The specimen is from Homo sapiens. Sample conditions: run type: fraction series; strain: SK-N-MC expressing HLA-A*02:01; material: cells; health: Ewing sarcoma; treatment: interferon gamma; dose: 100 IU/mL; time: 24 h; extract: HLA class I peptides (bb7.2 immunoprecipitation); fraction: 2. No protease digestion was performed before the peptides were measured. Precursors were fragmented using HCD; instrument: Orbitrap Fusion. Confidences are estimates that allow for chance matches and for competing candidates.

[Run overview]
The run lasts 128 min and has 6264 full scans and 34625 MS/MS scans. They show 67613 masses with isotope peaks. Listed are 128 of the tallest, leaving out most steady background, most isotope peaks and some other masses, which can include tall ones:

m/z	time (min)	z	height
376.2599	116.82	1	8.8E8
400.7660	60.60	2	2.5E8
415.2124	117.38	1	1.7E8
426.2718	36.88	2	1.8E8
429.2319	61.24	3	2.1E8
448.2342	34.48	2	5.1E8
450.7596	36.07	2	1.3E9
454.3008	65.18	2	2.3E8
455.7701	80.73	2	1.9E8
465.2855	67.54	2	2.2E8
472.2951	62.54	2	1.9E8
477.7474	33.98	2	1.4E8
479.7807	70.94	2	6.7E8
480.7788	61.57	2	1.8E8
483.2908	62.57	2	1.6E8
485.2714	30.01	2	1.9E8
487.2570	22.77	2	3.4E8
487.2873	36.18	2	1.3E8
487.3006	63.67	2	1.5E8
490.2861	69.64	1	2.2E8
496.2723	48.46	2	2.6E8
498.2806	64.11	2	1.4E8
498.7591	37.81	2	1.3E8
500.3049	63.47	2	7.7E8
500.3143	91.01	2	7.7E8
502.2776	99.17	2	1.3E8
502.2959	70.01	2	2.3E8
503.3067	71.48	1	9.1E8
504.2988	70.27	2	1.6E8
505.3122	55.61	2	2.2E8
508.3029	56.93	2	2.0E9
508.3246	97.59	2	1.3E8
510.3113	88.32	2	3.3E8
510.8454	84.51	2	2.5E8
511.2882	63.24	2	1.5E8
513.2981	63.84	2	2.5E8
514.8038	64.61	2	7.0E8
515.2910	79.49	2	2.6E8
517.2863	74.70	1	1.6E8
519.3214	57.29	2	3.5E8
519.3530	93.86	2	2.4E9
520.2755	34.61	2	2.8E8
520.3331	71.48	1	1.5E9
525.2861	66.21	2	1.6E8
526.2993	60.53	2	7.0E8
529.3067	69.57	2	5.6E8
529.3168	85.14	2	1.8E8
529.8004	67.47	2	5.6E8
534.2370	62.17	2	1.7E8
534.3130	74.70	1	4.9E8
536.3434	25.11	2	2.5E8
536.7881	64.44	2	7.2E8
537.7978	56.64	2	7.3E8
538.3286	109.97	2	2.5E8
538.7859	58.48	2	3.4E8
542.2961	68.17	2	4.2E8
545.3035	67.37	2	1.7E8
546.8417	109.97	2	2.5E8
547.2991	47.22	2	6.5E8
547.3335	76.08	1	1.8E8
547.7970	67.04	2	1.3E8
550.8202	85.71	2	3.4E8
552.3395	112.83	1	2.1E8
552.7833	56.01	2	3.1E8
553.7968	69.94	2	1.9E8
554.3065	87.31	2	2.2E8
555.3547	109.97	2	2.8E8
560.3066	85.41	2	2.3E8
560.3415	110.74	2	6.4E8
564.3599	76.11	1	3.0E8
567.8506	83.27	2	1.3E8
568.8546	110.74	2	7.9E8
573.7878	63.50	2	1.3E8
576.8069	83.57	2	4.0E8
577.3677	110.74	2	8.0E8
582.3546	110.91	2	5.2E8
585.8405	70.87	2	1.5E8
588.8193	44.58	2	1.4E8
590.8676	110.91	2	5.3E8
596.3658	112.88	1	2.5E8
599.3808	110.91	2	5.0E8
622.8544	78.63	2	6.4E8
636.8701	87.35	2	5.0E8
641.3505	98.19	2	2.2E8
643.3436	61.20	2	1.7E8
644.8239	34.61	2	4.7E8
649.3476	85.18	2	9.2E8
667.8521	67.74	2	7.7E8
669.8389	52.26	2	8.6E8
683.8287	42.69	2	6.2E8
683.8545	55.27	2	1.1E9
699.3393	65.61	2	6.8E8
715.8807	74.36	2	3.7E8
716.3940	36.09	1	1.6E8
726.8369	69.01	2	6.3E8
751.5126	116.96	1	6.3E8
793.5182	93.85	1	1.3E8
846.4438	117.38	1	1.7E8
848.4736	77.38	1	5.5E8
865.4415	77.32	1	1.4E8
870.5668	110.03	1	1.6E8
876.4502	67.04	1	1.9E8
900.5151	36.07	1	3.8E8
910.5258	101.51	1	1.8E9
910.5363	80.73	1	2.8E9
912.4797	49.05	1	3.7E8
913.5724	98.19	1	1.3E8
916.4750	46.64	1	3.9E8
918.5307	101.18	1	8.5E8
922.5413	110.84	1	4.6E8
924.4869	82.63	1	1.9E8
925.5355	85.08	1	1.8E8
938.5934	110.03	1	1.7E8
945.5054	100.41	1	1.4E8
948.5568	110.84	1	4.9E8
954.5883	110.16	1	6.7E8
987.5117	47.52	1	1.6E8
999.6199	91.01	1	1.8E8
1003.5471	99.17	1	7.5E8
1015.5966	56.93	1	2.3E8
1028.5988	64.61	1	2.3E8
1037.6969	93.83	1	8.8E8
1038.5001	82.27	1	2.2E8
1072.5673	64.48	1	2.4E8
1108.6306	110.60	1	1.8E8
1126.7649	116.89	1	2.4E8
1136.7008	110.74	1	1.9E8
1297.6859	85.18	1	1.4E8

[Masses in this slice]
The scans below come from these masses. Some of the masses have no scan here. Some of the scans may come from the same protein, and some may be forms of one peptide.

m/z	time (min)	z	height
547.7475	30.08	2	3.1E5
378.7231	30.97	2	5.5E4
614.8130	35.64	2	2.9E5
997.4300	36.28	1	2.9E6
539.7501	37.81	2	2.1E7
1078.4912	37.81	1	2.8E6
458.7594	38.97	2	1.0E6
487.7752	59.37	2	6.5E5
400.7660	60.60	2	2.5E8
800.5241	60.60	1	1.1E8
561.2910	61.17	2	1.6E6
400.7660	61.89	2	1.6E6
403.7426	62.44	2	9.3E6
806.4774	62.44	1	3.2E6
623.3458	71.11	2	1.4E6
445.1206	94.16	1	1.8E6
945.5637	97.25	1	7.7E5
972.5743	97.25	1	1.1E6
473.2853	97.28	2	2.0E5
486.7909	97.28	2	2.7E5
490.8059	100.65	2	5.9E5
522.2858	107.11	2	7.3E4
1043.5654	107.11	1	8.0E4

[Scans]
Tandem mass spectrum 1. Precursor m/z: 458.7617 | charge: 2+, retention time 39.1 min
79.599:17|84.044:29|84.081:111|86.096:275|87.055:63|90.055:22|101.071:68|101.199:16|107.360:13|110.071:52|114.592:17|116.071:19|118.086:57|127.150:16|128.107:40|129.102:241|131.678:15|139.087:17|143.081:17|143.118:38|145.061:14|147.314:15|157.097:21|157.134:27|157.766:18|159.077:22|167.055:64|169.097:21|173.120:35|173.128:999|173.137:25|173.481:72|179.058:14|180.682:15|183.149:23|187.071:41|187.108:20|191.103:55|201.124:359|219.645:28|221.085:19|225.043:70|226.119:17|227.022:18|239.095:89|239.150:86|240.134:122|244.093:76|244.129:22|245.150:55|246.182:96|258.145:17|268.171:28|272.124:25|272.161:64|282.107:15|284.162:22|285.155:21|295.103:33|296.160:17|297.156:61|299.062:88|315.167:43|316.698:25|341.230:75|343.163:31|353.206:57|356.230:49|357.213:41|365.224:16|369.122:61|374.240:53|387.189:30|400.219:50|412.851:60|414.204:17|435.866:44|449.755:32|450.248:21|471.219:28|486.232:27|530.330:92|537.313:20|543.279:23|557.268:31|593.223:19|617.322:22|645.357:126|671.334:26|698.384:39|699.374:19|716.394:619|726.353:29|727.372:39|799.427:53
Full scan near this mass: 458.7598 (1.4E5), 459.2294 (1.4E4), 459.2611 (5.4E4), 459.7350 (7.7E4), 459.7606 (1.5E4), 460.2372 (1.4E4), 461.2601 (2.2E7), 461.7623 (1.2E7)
Match: unidentified

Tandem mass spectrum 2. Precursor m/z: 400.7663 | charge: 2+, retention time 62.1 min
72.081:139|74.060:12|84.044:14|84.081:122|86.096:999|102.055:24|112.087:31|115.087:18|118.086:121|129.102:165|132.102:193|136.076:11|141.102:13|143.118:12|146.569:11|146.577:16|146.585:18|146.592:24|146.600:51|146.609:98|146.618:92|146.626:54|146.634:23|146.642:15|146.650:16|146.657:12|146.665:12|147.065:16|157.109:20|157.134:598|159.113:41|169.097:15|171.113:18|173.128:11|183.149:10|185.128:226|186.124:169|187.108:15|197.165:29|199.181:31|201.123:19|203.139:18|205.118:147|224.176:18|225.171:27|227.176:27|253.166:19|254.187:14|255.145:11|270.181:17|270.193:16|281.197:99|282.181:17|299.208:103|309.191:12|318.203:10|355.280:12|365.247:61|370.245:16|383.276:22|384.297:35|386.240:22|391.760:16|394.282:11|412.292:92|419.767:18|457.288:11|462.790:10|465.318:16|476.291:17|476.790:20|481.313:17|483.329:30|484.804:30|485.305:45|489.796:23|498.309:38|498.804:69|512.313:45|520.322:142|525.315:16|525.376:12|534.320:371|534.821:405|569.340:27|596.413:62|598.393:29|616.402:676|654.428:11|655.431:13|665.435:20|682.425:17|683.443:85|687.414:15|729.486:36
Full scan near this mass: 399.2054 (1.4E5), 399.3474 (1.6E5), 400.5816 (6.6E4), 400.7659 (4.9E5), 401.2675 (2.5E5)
Match: ALGKILSV (0.98)
Identified fragments:
72.081 → Imm-V
84.081 → Imm-K-NH3
86.096 → Imm-L/I
118.086 → y1
143.118 → internal-LG-CO
157.134 → a2
171.113 → internal-LG
173.128 → internal-LS-CO
185.128 → b2
186.124 → internal-GK
187.108 → y2-H2O
199.181 → internal-IL-CO
201.123 → internal-LS
205.118 → y2
227.176 → internal-IL
299.208 → internal-LGK
318.203 → y3
365.247 → y7^2+
370.245 → b4
391.760 → precursor-H2O^2+
412.292 → internal-LGKI
465.318 → b5-H2O
483.329 → b5
596.413 → b6
598.393 → y6-H2O
616.402 → y6
665.435 → b7-H2O
683.443 → b7
729.486 → y7

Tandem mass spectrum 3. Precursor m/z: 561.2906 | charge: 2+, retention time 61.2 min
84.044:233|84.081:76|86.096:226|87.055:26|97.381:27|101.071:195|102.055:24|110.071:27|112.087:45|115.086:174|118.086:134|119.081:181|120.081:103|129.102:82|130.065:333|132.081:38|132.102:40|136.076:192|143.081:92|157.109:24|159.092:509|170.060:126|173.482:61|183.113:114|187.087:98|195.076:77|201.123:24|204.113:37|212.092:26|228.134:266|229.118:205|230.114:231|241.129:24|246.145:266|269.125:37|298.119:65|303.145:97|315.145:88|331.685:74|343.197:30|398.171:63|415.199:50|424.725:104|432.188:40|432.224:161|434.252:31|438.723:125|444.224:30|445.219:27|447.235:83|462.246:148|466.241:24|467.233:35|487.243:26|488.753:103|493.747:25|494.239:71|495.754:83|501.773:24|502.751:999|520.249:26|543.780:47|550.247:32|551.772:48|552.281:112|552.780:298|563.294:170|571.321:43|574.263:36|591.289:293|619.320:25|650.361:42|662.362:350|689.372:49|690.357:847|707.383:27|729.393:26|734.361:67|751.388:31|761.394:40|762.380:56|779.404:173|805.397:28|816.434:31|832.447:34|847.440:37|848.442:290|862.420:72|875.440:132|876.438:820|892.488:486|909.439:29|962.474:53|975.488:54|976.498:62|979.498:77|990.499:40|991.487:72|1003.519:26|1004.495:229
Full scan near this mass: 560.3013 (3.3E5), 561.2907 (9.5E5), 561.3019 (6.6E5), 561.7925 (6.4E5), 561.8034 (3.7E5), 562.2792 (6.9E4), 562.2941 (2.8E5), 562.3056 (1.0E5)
Match: AAYREVWQV (0.99)
Identified fragments:
84.044 → Imm-E-H2O
101.071 → Imm-Q
102.055 → Imm-E
112.087 → Imm-R-NH3
115.086 → a2
118.086 → y1
136.076 → Imm-Y
143.081 → b2
159.092 → Imm-W
228.134 → y2-H2O
229.118 → y2-NH3
246.145 → y2
315.145 → internal-WQ
415.199 → y3-NH3
432.224 → y3
434.252 → a4
438.723 → b7^2+
445.219 → b4-NH3
462.246 → b4
493.747 → b8-H2O^2+
494.239 → b8-NH3^2+
502.751 → b8^2+
520.249 → internal-AYRE
552.281 → precursor-H2O^2+
552.780 → precursor-NH3^2+
563.294 → a5
574.263 → b5-NH3
591.289 → b5
662.362 → a6
690.357 → b6
816.434 → y6
848.442 → a7
876.438 → b7
962.474 → y7-NH3
976.498 → a8
979.498 → y7
1004.495 → b8
Probably mixed in: TQLERTFNL (2+), giving y1 132.102, b2 230.114, b3 343.197, y5 650.361, b6 729.393, y6 779.404, y7 892.488, b8 990.499

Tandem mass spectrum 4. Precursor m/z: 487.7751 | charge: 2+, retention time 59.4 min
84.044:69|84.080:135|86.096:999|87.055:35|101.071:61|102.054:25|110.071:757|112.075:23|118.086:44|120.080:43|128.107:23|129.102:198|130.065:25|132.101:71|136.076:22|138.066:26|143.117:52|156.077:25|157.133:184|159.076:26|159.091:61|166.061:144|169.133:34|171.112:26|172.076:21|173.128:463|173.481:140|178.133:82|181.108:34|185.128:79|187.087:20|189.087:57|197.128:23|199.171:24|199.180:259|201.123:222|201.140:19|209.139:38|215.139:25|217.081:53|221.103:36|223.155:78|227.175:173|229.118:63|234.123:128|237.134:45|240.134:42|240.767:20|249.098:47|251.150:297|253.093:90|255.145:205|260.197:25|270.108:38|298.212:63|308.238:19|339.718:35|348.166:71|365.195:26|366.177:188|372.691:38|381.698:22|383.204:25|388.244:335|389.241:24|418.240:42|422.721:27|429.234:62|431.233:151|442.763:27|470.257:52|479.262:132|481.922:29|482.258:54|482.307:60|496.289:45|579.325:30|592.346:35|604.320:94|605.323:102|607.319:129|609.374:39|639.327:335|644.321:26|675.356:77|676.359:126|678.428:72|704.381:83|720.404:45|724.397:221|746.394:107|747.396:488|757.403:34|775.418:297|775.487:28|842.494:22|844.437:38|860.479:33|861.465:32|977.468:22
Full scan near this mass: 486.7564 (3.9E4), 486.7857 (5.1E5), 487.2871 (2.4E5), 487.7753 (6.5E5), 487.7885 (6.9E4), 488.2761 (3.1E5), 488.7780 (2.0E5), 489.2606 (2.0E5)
Match: LHDLLQHV (0.99)
Identified fragments:
84.044 → Imm-Q-NH3
86.096 → Imm-L/I
101.071 → Imm-Q
110.071 → Imm-H
118.086 → y1
223.155 → a2
237.134 → y2-H2O
240.134 → b4^2+
251.150 → b2
255.145 → y2
348.166 → b3-H2O
365.195 → y3-H2O
366.177 → b3
383.204 → y3
422.721 → y7-NH3^2+
429.234 → b7^2+
431.233 → y7^2+
479.262 → b4
496.289 → y4
592.346 → b5
609.374 → y5
720.404 → b6
724.397 → y6
844.437 → y7-NH3
861.465 → y7
Probably mixed in: LLAAWTARA (2+), giving b2 227.175, b3 298.212, y4 418.240, y5 604.320, y6 675.356, y7 746.394

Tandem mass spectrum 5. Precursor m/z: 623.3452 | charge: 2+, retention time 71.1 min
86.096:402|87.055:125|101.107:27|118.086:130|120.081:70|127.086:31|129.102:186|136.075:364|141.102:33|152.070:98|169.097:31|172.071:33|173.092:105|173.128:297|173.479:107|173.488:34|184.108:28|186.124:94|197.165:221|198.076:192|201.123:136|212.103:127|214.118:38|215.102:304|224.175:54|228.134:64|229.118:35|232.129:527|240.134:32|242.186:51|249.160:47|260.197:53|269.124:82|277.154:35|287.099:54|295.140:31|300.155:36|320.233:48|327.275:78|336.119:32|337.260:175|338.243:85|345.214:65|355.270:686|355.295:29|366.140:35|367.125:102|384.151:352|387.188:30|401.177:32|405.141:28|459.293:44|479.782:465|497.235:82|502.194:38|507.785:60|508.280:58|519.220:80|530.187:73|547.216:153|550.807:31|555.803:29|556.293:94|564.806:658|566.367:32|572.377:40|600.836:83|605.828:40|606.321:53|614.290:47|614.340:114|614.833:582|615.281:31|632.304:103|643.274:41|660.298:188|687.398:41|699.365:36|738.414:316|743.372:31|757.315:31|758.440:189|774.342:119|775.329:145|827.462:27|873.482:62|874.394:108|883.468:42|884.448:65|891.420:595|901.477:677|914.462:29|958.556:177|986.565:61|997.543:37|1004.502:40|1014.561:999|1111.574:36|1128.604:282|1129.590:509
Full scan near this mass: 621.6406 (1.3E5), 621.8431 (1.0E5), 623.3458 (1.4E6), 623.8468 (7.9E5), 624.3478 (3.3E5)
Match: KLLPNGDYLNV (0.99)
Identified fragments:
86.096 → Imm-L/I
87.055 → Imm-N
101.107 → a1
118.086 → y1
136.075 → Imm-Y
172.071 → internal-NG
184.108 → internal-PN-CO
212.103 → internal-PN
214.118 → y2-H2O
215.102 → y2-NH3
224.175 → b2-H2O
228.134 → internal-LN
232.129 → y2
242.186 → b2
249.160 → internal-YL-CO
269.124 → internal-PNG
277.154 → internal-YL
287.099 → internal-NGD
327.275 → a3
336.119 → internal-GDY
337.260 → b3-H2O
338.243 → b3-NH3
345.214 → y3
355.270 → b3
384.151 → internal-PNGD
507.785 → b9^2+
508.280 → y4
547.216 → internal-PNGDY
555.803 → b10-H2O^2+
556.293 → b10-NH3^2+
564.806 → b10^2+
566.367 → b5
614.340 → precursor-H2O^2+
614.833 → precursor-NH3^2+
660.298 → internal-PNGDYL
738.414 → b7
873.482 → a8
874.394 → y8-NH3
883.468 → b8-H2O
884.448 → b8-NH3
891.420 → y8
901.477 → b8
986.565 → a9
997.543 → b9-NH3
1004.502 → y9
1014.561 → b9
1111.574 → b10-NH3
1128.604 → b10

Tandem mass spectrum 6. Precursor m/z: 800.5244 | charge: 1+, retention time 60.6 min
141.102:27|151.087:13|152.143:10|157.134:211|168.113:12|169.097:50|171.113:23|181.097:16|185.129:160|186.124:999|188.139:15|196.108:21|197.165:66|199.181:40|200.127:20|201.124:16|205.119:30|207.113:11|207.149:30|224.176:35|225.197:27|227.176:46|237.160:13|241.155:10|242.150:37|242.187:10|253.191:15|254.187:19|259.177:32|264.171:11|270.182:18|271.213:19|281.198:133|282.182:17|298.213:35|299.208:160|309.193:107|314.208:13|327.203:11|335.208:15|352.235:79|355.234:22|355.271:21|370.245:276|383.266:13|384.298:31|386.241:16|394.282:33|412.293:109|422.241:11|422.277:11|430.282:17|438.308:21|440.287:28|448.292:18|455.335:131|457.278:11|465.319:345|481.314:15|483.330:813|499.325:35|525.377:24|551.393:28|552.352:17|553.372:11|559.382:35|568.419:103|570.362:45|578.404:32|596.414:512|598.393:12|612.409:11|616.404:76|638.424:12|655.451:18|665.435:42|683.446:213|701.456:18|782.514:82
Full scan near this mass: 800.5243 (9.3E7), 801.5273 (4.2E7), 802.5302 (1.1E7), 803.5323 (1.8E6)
The same neutral mass as scan 2, in a different charge state, but 2 min earlier. Recurring here: scan 2's b2, b4, b5, b6, b7, y2 and y6.
Match: ALGKILSV (0.95)
Identified fragments:
157.134 → a2
171.113 → internal-LG
185.129 → b2
186.124 → internal-GK
199.181 → internal-IL-CO
201.124 → internal-LS
205.119 → y2
227.176 → internal-IL
242.150 → b3
242.187 → internal-KI
299.208 → internal-LGK
314.208 → internal-ILS
352.235 → b4-H2O
355.271 → internal-KIL
370.245 → b4
412.293 → internal-LGKI
455.335 → a5
465.319 → b5-H2O
483.330 → b5
559.382 → y5
568.419 → a6
578.404 → b6-H2O
596.414 → b6
598.393 → y6-H2O
616.404 → y6
655.451 → a7
665.435 → b7-H2O
683.446 → b7
782.514 → precursor-H2O

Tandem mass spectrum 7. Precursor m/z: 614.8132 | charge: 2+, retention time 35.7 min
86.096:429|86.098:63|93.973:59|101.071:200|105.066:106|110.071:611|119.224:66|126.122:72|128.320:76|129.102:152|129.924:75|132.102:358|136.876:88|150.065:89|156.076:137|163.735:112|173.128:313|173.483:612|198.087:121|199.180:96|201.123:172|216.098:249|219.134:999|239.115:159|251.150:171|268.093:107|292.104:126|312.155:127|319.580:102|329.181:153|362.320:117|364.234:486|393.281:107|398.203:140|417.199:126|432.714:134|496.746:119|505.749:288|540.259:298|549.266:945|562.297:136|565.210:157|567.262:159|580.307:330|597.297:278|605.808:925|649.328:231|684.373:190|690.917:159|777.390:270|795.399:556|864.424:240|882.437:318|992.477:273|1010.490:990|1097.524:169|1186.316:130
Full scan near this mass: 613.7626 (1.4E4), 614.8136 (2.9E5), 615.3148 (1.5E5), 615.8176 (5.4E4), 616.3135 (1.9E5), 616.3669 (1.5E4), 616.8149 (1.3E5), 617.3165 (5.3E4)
Match: ILHTDSQSQSL (0.99)
Identified fragments:
86.096 → Imm-L/I
101.071 → Imm-Q
110.071 → Imm-H
132.102 → y1
198.087 → internal-SQ-H2O
199.180 → a2
201.123 → y2-H2O
216.098 → internal-SQ
219.134 → y2
239.115 → internal-HT
251.150 → internal-LH
329.181 → y3-H2O
364.234 → b3
398.203 → b7^2+
417.199 → y4-NH3
432.714 → b8-H2O^2+
496.746 → b9-H2O^2+
505.749 → b9^2+
540.259 → b10-H2O^2+
549.266 → b10^2+
562.297 → b5-H2O
580.307 → b5
605.808 → precursor-H2O^2+
649.328 → b6-H2O
777.390 → b7-H2O
795.399 → b7
864.424 → b8-H2O
882.437 → b8
992.477 → b9-H2O
1010.490 → b9
1097.524 → b10

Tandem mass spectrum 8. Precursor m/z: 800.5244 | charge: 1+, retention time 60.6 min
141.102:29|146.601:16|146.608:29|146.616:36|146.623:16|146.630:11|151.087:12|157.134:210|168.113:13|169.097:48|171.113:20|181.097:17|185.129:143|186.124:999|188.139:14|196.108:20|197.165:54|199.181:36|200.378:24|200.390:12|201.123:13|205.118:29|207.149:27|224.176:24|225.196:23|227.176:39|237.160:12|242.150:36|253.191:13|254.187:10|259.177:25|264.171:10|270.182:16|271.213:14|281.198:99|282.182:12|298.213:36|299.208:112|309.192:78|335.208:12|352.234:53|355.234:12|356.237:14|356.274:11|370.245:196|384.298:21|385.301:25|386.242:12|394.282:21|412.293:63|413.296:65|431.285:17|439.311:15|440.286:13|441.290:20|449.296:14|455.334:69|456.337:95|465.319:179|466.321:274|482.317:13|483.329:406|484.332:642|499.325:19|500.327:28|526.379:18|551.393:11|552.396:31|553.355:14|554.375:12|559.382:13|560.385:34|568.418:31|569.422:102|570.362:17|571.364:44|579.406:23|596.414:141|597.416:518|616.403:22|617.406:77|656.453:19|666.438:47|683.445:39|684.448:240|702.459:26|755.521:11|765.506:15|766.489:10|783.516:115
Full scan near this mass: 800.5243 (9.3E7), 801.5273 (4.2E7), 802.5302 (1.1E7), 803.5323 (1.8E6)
Match: GKLALLSV (0.60); else ALGKILSV (0.30)
The evidence is split between these peptides.
Identified fragments, assuming the first:
186.124 → b2
205.118 → y2
271.213 → a3
298.213 → internal-LAL
299.208 → b3
352.234 → b4-H2O
370.245 → b4
431.285 → y4
455.334 → a5
465.319 → b5-H2O
483.329 → b5
568.418 → a6
596.414 → b6
683.445 → b7

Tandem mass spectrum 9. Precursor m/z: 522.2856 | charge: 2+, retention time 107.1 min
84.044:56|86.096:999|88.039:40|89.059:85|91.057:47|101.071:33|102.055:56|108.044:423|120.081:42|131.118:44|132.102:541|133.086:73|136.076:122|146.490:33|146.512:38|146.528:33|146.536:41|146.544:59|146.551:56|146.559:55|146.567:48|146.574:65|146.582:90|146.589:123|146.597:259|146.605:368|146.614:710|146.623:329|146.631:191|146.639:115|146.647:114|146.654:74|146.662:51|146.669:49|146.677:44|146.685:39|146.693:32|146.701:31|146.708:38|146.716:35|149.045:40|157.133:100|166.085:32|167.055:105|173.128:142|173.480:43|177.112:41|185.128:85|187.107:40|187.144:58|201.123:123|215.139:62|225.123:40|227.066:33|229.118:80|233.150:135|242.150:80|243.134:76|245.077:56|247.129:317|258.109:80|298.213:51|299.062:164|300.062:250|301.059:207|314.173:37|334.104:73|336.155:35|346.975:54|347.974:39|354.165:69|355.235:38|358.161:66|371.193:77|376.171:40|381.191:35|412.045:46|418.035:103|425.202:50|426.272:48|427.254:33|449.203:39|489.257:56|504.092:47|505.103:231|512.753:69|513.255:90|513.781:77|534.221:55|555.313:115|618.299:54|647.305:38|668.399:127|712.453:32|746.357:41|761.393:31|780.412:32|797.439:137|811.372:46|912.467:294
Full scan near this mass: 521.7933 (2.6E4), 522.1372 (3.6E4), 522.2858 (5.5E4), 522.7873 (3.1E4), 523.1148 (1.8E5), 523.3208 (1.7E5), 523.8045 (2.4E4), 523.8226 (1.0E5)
Match: ALLQELEDL (0.95)
Identified fragments:
84.044 → Imm-E-H2O
86.096 → Imm-L/I
88.039 → Imm-D
101.071 → Imm-Q
102.055 → Imm-E
132.102 → y1
157.133 → a2
185.128 → b2
229.118 → y2-H2O
247.129 → y2
298.213 → b3
355.235 → internal-LLQ
358.161 → y3-H2O
371.193 → internal-LQE
376.171 → y3
426.272 → b4
489.257 → y4
555.313 → b5
618.299 → y5
668.399 → b6
746.357 → y6
780.412 → b7-NH3
797.439 → b7
912.467 → b8

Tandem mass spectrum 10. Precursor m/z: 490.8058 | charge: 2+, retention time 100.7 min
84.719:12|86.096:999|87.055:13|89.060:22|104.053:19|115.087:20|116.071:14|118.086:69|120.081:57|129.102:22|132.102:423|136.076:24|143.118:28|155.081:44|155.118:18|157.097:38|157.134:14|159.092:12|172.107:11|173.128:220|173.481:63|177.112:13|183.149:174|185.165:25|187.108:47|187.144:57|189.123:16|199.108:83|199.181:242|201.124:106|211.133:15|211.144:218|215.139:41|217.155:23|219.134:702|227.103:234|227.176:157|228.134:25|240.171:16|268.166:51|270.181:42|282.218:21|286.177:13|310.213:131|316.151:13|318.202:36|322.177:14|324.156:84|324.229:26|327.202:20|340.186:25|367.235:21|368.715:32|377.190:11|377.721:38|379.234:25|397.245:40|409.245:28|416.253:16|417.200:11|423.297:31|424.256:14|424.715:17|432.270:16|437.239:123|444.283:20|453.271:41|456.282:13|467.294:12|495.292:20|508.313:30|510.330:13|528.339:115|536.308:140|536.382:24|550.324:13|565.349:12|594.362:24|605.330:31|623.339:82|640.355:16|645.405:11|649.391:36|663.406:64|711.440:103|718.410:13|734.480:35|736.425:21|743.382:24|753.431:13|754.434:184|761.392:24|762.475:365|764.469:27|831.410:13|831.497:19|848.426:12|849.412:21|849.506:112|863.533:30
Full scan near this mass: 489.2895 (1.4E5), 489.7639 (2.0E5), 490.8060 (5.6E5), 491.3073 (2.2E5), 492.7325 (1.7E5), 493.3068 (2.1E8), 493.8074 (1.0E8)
Match: LLPEPLVSI (0.99)
Identified fragments:
86.096 → Imm-L/I
132.102 → y1
183.149 → internal-LP-CO
187.108 → internal-VS
199.108 → internal-PE-CO
199.181 → a2
201.124 → y2-H2O
211.144 → internal-LP
219.134 → y2
227.103 → internal-PE
227.176 → b2
310.213 → internal-PLV
318.202 → y3
322.177 → internal-LPE-H2O
324.156 → internal-PEP
324.229 → b3
340.186 → internal-LPE
397.245 → internal-PLVS
437.239 → internal-LPEP
453.271 → b4
510.330 → y5-H2O
528.339 → y5
536.308 → internal-PEPLV
550.324 → b5
623.339 → internal-PEPLVS
663.406 → b6
734.480 → a7
736.425 → y7-H2O
754.434 → y7
762.475 → b7
831.497 → b8-H2O
849.506 → b8

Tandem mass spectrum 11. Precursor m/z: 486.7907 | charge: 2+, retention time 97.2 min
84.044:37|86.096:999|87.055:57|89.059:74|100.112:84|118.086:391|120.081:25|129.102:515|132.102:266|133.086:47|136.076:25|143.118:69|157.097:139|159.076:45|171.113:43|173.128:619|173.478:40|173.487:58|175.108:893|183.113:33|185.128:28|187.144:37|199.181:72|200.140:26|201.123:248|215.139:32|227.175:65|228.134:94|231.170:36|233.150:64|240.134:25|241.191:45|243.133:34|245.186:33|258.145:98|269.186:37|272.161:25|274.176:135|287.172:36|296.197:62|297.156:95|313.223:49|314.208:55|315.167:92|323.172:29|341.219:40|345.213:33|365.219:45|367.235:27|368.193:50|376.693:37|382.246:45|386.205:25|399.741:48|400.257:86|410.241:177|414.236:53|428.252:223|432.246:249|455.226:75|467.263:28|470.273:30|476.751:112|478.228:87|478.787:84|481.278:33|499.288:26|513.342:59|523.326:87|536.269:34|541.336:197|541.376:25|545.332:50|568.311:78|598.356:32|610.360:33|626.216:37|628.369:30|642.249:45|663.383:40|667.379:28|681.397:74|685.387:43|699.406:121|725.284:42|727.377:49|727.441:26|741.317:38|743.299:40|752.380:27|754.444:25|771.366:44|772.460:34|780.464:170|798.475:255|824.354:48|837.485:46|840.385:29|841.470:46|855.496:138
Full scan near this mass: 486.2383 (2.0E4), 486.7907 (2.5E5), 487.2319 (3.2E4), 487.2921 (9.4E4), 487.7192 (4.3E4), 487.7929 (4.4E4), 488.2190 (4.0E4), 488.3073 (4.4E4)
Match: SLGGLISAVGV (0.99)
Identified fragments:
86.096 → Imm-L/I
118.086 → y1
143.118 → internal-LG-CO
157.097 → y2-H2O
159.076 → internal-SA
171.113 → internal-LG
173.128 → a2
175.108 → y2
183.113 → b2-H2O
199.181 → internal-LI-CO
201.123 → b2
227.175 → internal-LI
228.134 → internal-LGG
240.134 → b3-H2O
258.145 → b3
272.161 → internal-ISA
274.176 → y3
287.172 → a4
296.197 → internal-LIS-H2O
297.156 → b4-H2O
314.208 → internal-LIS
315.167 → b4
341.219 → internal-LGGL
345.213 → y4
400.257 → a5
410.241 → b5-H2O
414.236 → y5-H2O
428.252 → b5
432.246 → y5
513.342 → a6
523.326 → b6-H2O
541.336 → b6
545.332 → y6
610.360 → b7-H2O
628.369 → b7
681.397 → b8-H2O
699.406 → b8
754.444 → y9-H2O
772.460 → y9
780.464 → b9-H2O
798.475 → b9
837.485 → b10-H2O
855.496 → b10

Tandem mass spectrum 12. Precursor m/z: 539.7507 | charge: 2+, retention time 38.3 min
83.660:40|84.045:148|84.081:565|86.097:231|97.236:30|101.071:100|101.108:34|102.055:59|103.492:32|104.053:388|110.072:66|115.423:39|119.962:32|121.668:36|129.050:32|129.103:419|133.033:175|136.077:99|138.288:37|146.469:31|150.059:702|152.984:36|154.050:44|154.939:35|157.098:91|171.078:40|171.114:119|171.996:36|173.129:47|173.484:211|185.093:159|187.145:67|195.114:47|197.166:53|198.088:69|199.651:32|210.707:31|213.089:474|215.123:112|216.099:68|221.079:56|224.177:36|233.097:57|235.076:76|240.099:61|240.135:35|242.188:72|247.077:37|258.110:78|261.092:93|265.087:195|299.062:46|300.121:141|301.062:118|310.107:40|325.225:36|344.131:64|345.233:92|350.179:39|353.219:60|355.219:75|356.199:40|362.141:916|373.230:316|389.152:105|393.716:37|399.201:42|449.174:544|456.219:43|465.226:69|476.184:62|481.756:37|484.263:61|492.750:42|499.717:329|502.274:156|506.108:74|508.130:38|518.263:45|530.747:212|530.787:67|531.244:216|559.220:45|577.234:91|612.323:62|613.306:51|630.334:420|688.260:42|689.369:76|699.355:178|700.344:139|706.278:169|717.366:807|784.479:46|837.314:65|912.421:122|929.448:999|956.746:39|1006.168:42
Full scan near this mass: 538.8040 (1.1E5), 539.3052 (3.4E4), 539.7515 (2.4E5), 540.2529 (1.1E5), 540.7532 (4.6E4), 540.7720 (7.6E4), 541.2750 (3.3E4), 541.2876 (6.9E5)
Match: KIMEQSPDM (0.99)
Identified fragments:
84.045 → Imm-E-H2O
84.081 → Imm-K-NH3
86.097 → Imm-L/I
101.071 → Imm-Q
101.108 → a1
102.055 → Imm-E
104.053 → Imm-M
150.059 → y1
157.098 → internal-SP-CO
185.093 → internal-SP
198.088 → internal-QS-H2O
213.089 → internal-PD
216.099 → internal-QS
224.177 → b2-H2O
233.097 → internal-ME-CO
240.099 → internal-EQ-H2O
242.188 → b2
247.077 → y2-H2O
258.110 → internal-EQ
261.092 → internal-ME
265.087 → y2
300.121 → internal-SPD
344.131 → y3-H2O
345.233 → a3
350.179 → b6-H2O^2+
355.219 → b3-H2O
362.141 → y3
373.230 → b3
389.152 → internal-MEQ
399.201 → b7-NH3^2+
449.174 → y4
456.219 → b8-H2O^2+
465.226 → b8^2+
476.184 → internal-MEQS
484.263 → b4-H2O
502.274 → b4
530.747 → precursor-H2O^2+
531.244 → precursor-NH3^2+
559.220 → y5-H2O
577.234 → y5
612.323 → b5-H2O
613.306 → b5-NH3
630.334 → b5
688.260 → y6-H2O
689.369 → a6
699.355 → b6-H2O
700.344 → b6-NH3
706.278 → y6
717.366 → b6
837.314 → y7
912.421 → b8-NH3
929.448 → b8

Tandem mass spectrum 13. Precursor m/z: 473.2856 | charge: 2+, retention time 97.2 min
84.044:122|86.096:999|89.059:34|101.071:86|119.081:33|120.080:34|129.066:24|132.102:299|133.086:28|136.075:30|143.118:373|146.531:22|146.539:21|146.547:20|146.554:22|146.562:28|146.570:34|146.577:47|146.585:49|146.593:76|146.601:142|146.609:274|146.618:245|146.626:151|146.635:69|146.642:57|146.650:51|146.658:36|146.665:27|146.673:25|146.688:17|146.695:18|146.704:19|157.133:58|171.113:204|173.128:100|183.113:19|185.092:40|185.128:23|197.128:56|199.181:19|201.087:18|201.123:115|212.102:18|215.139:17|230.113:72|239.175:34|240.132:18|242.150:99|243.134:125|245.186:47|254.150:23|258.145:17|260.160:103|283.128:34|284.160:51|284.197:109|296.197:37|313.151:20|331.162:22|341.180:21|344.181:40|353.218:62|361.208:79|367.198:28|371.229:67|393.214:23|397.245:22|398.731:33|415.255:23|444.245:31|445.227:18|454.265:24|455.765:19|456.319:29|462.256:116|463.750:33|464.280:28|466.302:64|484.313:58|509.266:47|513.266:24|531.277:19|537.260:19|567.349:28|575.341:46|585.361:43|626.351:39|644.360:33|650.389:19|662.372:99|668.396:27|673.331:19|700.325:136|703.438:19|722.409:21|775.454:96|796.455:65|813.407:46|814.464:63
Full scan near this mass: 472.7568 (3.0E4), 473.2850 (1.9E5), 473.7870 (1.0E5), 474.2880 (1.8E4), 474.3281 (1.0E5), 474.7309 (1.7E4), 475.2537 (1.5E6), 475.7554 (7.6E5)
Match: GLLSLTTQL (0.99)
Identified fragments:
84.044 → Imm-Q-NH3
86.096 → Imm-L/I
101.071 → Imm-Q
132.102 → y1
143.118 → a2
171.113 → b2
173.128 → internal-LS-CO
183.113 → internal-LS-H2O
197.128 → internal-LT-H2O
201.123 → internal-LS
212.102 → internal-TQ-H2O
215.139 → internal-LT
230.113 → internal-TQ
242.150 → y2-H2O
243.134 → y2-NH3
260.160 → y2
284.197 → b3
313.151 → internal-TTQ-H2O
331.162 → internal-TTQ
344.181 → y3-NH3
353.218 → b4-H2O
361.208 → y3
371.229 → b4
415.255 → internal-LSLT
444.245 → y4-H2O
445.227 → y4-NH3
456.319 → a5
462.256 → y4
464.280 → precursor-H2O^2+
466.302 → b5-H2O
484.313 → b5
567.349 → b6-H2O
575.341 → y5
585.361 → b6
644.360 → y6-H2O
662.372 → y6
668.396 → b7-H2O
775.454 → y7
796.455 → b8-H2O
814.464 → b8

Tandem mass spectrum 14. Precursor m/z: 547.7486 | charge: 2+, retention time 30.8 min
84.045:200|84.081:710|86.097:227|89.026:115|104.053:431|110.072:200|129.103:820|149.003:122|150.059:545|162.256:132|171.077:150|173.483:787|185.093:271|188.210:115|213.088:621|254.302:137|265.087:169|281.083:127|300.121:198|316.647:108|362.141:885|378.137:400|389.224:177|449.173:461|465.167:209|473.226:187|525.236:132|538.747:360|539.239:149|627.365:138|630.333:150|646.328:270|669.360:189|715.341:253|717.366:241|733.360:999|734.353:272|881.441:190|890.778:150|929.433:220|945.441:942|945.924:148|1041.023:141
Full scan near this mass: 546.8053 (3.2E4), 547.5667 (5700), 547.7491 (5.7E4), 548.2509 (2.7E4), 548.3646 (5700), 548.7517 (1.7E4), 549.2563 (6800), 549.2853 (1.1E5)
Against scan 12, this peptide measures about 16.00 Da heavier. Shared peaks include scan 12's y1, y2, y3 and y4. Shifted by that mass, divided by the ion's charge: that scan's b3 to 389.224, b5 to 646.328, b6 to 733.360, b8 to 945.441, b8^2+ to 473.226.
Match: KIM[+15.9949]EQSPDM (0.99)
Identified fragments:
84.045 → Imm-E-H2O
84.081 → Imm-K-NH3
86.097 → Imm-L/I
104.053 → Imm-M
150.059 → y1
185.093 → internal-SP
213.088 → internal-PD
265.087 → y2
300.121 → internal-SPD
362.141 → y3
389.224 → b3
449.173 → y4
473.226 → b8^2+
538.747 → precursor-H2O^2+
539.239 → precursor-NH3^2+
646.328 → b5
669.360 → b6-CH4SO
733.360 → b6
881.441 → b8-CH4SO
945.441 → b8

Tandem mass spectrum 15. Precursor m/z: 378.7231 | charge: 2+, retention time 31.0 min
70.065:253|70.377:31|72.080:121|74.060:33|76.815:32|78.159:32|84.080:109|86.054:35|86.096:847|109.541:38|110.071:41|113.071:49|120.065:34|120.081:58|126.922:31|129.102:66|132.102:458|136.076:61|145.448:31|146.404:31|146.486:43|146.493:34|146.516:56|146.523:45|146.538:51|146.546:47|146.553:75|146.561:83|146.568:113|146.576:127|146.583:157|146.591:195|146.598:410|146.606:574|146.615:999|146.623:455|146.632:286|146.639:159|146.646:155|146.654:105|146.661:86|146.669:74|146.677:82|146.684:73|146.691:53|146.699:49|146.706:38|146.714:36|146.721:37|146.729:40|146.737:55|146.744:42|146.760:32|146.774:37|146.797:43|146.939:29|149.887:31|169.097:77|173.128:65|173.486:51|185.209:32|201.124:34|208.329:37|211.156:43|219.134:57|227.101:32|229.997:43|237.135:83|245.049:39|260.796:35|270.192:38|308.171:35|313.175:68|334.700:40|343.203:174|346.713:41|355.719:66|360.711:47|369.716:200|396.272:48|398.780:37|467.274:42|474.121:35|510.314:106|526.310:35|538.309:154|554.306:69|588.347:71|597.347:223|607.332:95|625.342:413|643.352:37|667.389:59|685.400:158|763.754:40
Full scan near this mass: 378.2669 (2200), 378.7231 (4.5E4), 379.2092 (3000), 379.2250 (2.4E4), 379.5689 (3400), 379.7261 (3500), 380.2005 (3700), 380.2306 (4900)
Match: no peptide assigned

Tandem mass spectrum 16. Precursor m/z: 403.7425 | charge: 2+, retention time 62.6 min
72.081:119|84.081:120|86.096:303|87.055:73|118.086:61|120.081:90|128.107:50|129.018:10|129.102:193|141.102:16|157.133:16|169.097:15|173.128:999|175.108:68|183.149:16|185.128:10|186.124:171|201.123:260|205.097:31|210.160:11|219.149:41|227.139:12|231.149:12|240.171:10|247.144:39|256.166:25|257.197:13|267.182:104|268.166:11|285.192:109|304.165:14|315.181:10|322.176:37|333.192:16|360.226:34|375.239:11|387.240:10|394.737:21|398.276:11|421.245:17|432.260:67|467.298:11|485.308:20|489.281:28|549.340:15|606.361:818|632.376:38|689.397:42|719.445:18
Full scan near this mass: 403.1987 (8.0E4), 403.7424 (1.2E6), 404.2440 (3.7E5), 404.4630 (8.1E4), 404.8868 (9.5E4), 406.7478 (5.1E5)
Match: SLGKVFGV (0.99)
Identified fragments:
72.081 → Imm-V
84.081 → Imm-K-NH3
86.096 → Imm-L/I
118.086 → y1
120.081 → Imm-F
173.128 → a2
175.108 → y2
186.124 → internal-GK
201.123 → b2
205.097 → internal-FG
219.149 → internal-VF-CO
247.144 → internal-VF
285.192 → internal-GKV
304.165 → y3-H2O
322.176 → y3
360.226 → y7^2+
375.239 → internal-KVF
394.737 → precursor-H2O^2+
398.276 → internal-LGKV
421.245 → y4
432.260 → internal-GKVF
467.298 → b5-H2O
485.308 → b5
549.340 → y5
606.361 → y6
632.376 → b6
689.397 → b7
719.445 → y7

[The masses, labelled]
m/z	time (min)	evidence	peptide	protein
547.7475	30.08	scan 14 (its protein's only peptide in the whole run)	KIM[+15.9949]EQSPDM	SOX11 (or a close relative) (rests on one peptide)
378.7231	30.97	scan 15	not assigned	-
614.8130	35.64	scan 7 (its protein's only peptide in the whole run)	ILHTDSQSQSL	PTPN14 (rests on one peptide)
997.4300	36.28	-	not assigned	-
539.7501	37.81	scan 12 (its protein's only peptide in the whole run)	KIMEQSPDM	SOX11 (or a close relative) (rests on one peptide)
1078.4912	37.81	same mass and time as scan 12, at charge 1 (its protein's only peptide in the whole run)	KIMEQSPDM	SOX11 (or a close relative) (rests on one peptide)
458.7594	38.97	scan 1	not assigned	-
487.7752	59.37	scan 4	LHDLLQHV	TLN2
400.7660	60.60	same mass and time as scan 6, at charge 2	ALGKILSV	FADS1
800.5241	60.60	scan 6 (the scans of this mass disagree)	ALGKILSV	FADS1
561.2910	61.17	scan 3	AAYREVWQV	IRS2
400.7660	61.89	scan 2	ALGKILSV	FADS1
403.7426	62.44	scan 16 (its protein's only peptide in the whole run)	SLGKVFGV	BLM (rests on one peptide)
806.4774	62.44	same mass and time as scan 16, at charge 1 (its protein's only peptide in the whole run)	SLGKVFGV	BLM (rests on one peptide)
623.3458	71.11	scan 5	KLLPNGDYLNV	IRS2
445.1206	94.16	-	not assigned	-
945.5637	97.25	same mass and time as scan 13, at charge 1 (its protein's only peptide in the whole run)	GLLSLTTQL	MRPS27 (rests on one peptide)
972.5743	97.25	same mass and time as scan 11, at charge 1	SLGGLISAVGV	IRS2
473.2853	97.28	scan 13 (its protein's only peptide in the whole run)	GLLSLTTQL	MRPS27 (rests on one peptide)
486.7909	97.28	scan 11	SLGGLISAVGV	IRS2
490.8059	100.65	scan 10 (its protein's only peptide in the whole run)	LLPEPLVSI	ESPNL (rests on one peptide)
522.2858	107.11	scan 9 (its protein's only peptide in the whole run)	ALLQELEDL	EIF2A (rests on one peptide)
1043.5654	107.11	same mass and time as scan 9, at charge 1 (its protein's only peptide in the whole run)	ALLQELEDL	EIF2A (rests on one peptide)

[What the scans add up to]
- Scans 3, 5 and 11: 3 peptides of Insulin receptor substrate 2 (IRS2, Q9Y4H2). These scans cover residues 192-200, 759-769 and 1289-1299 of its 1338 residues.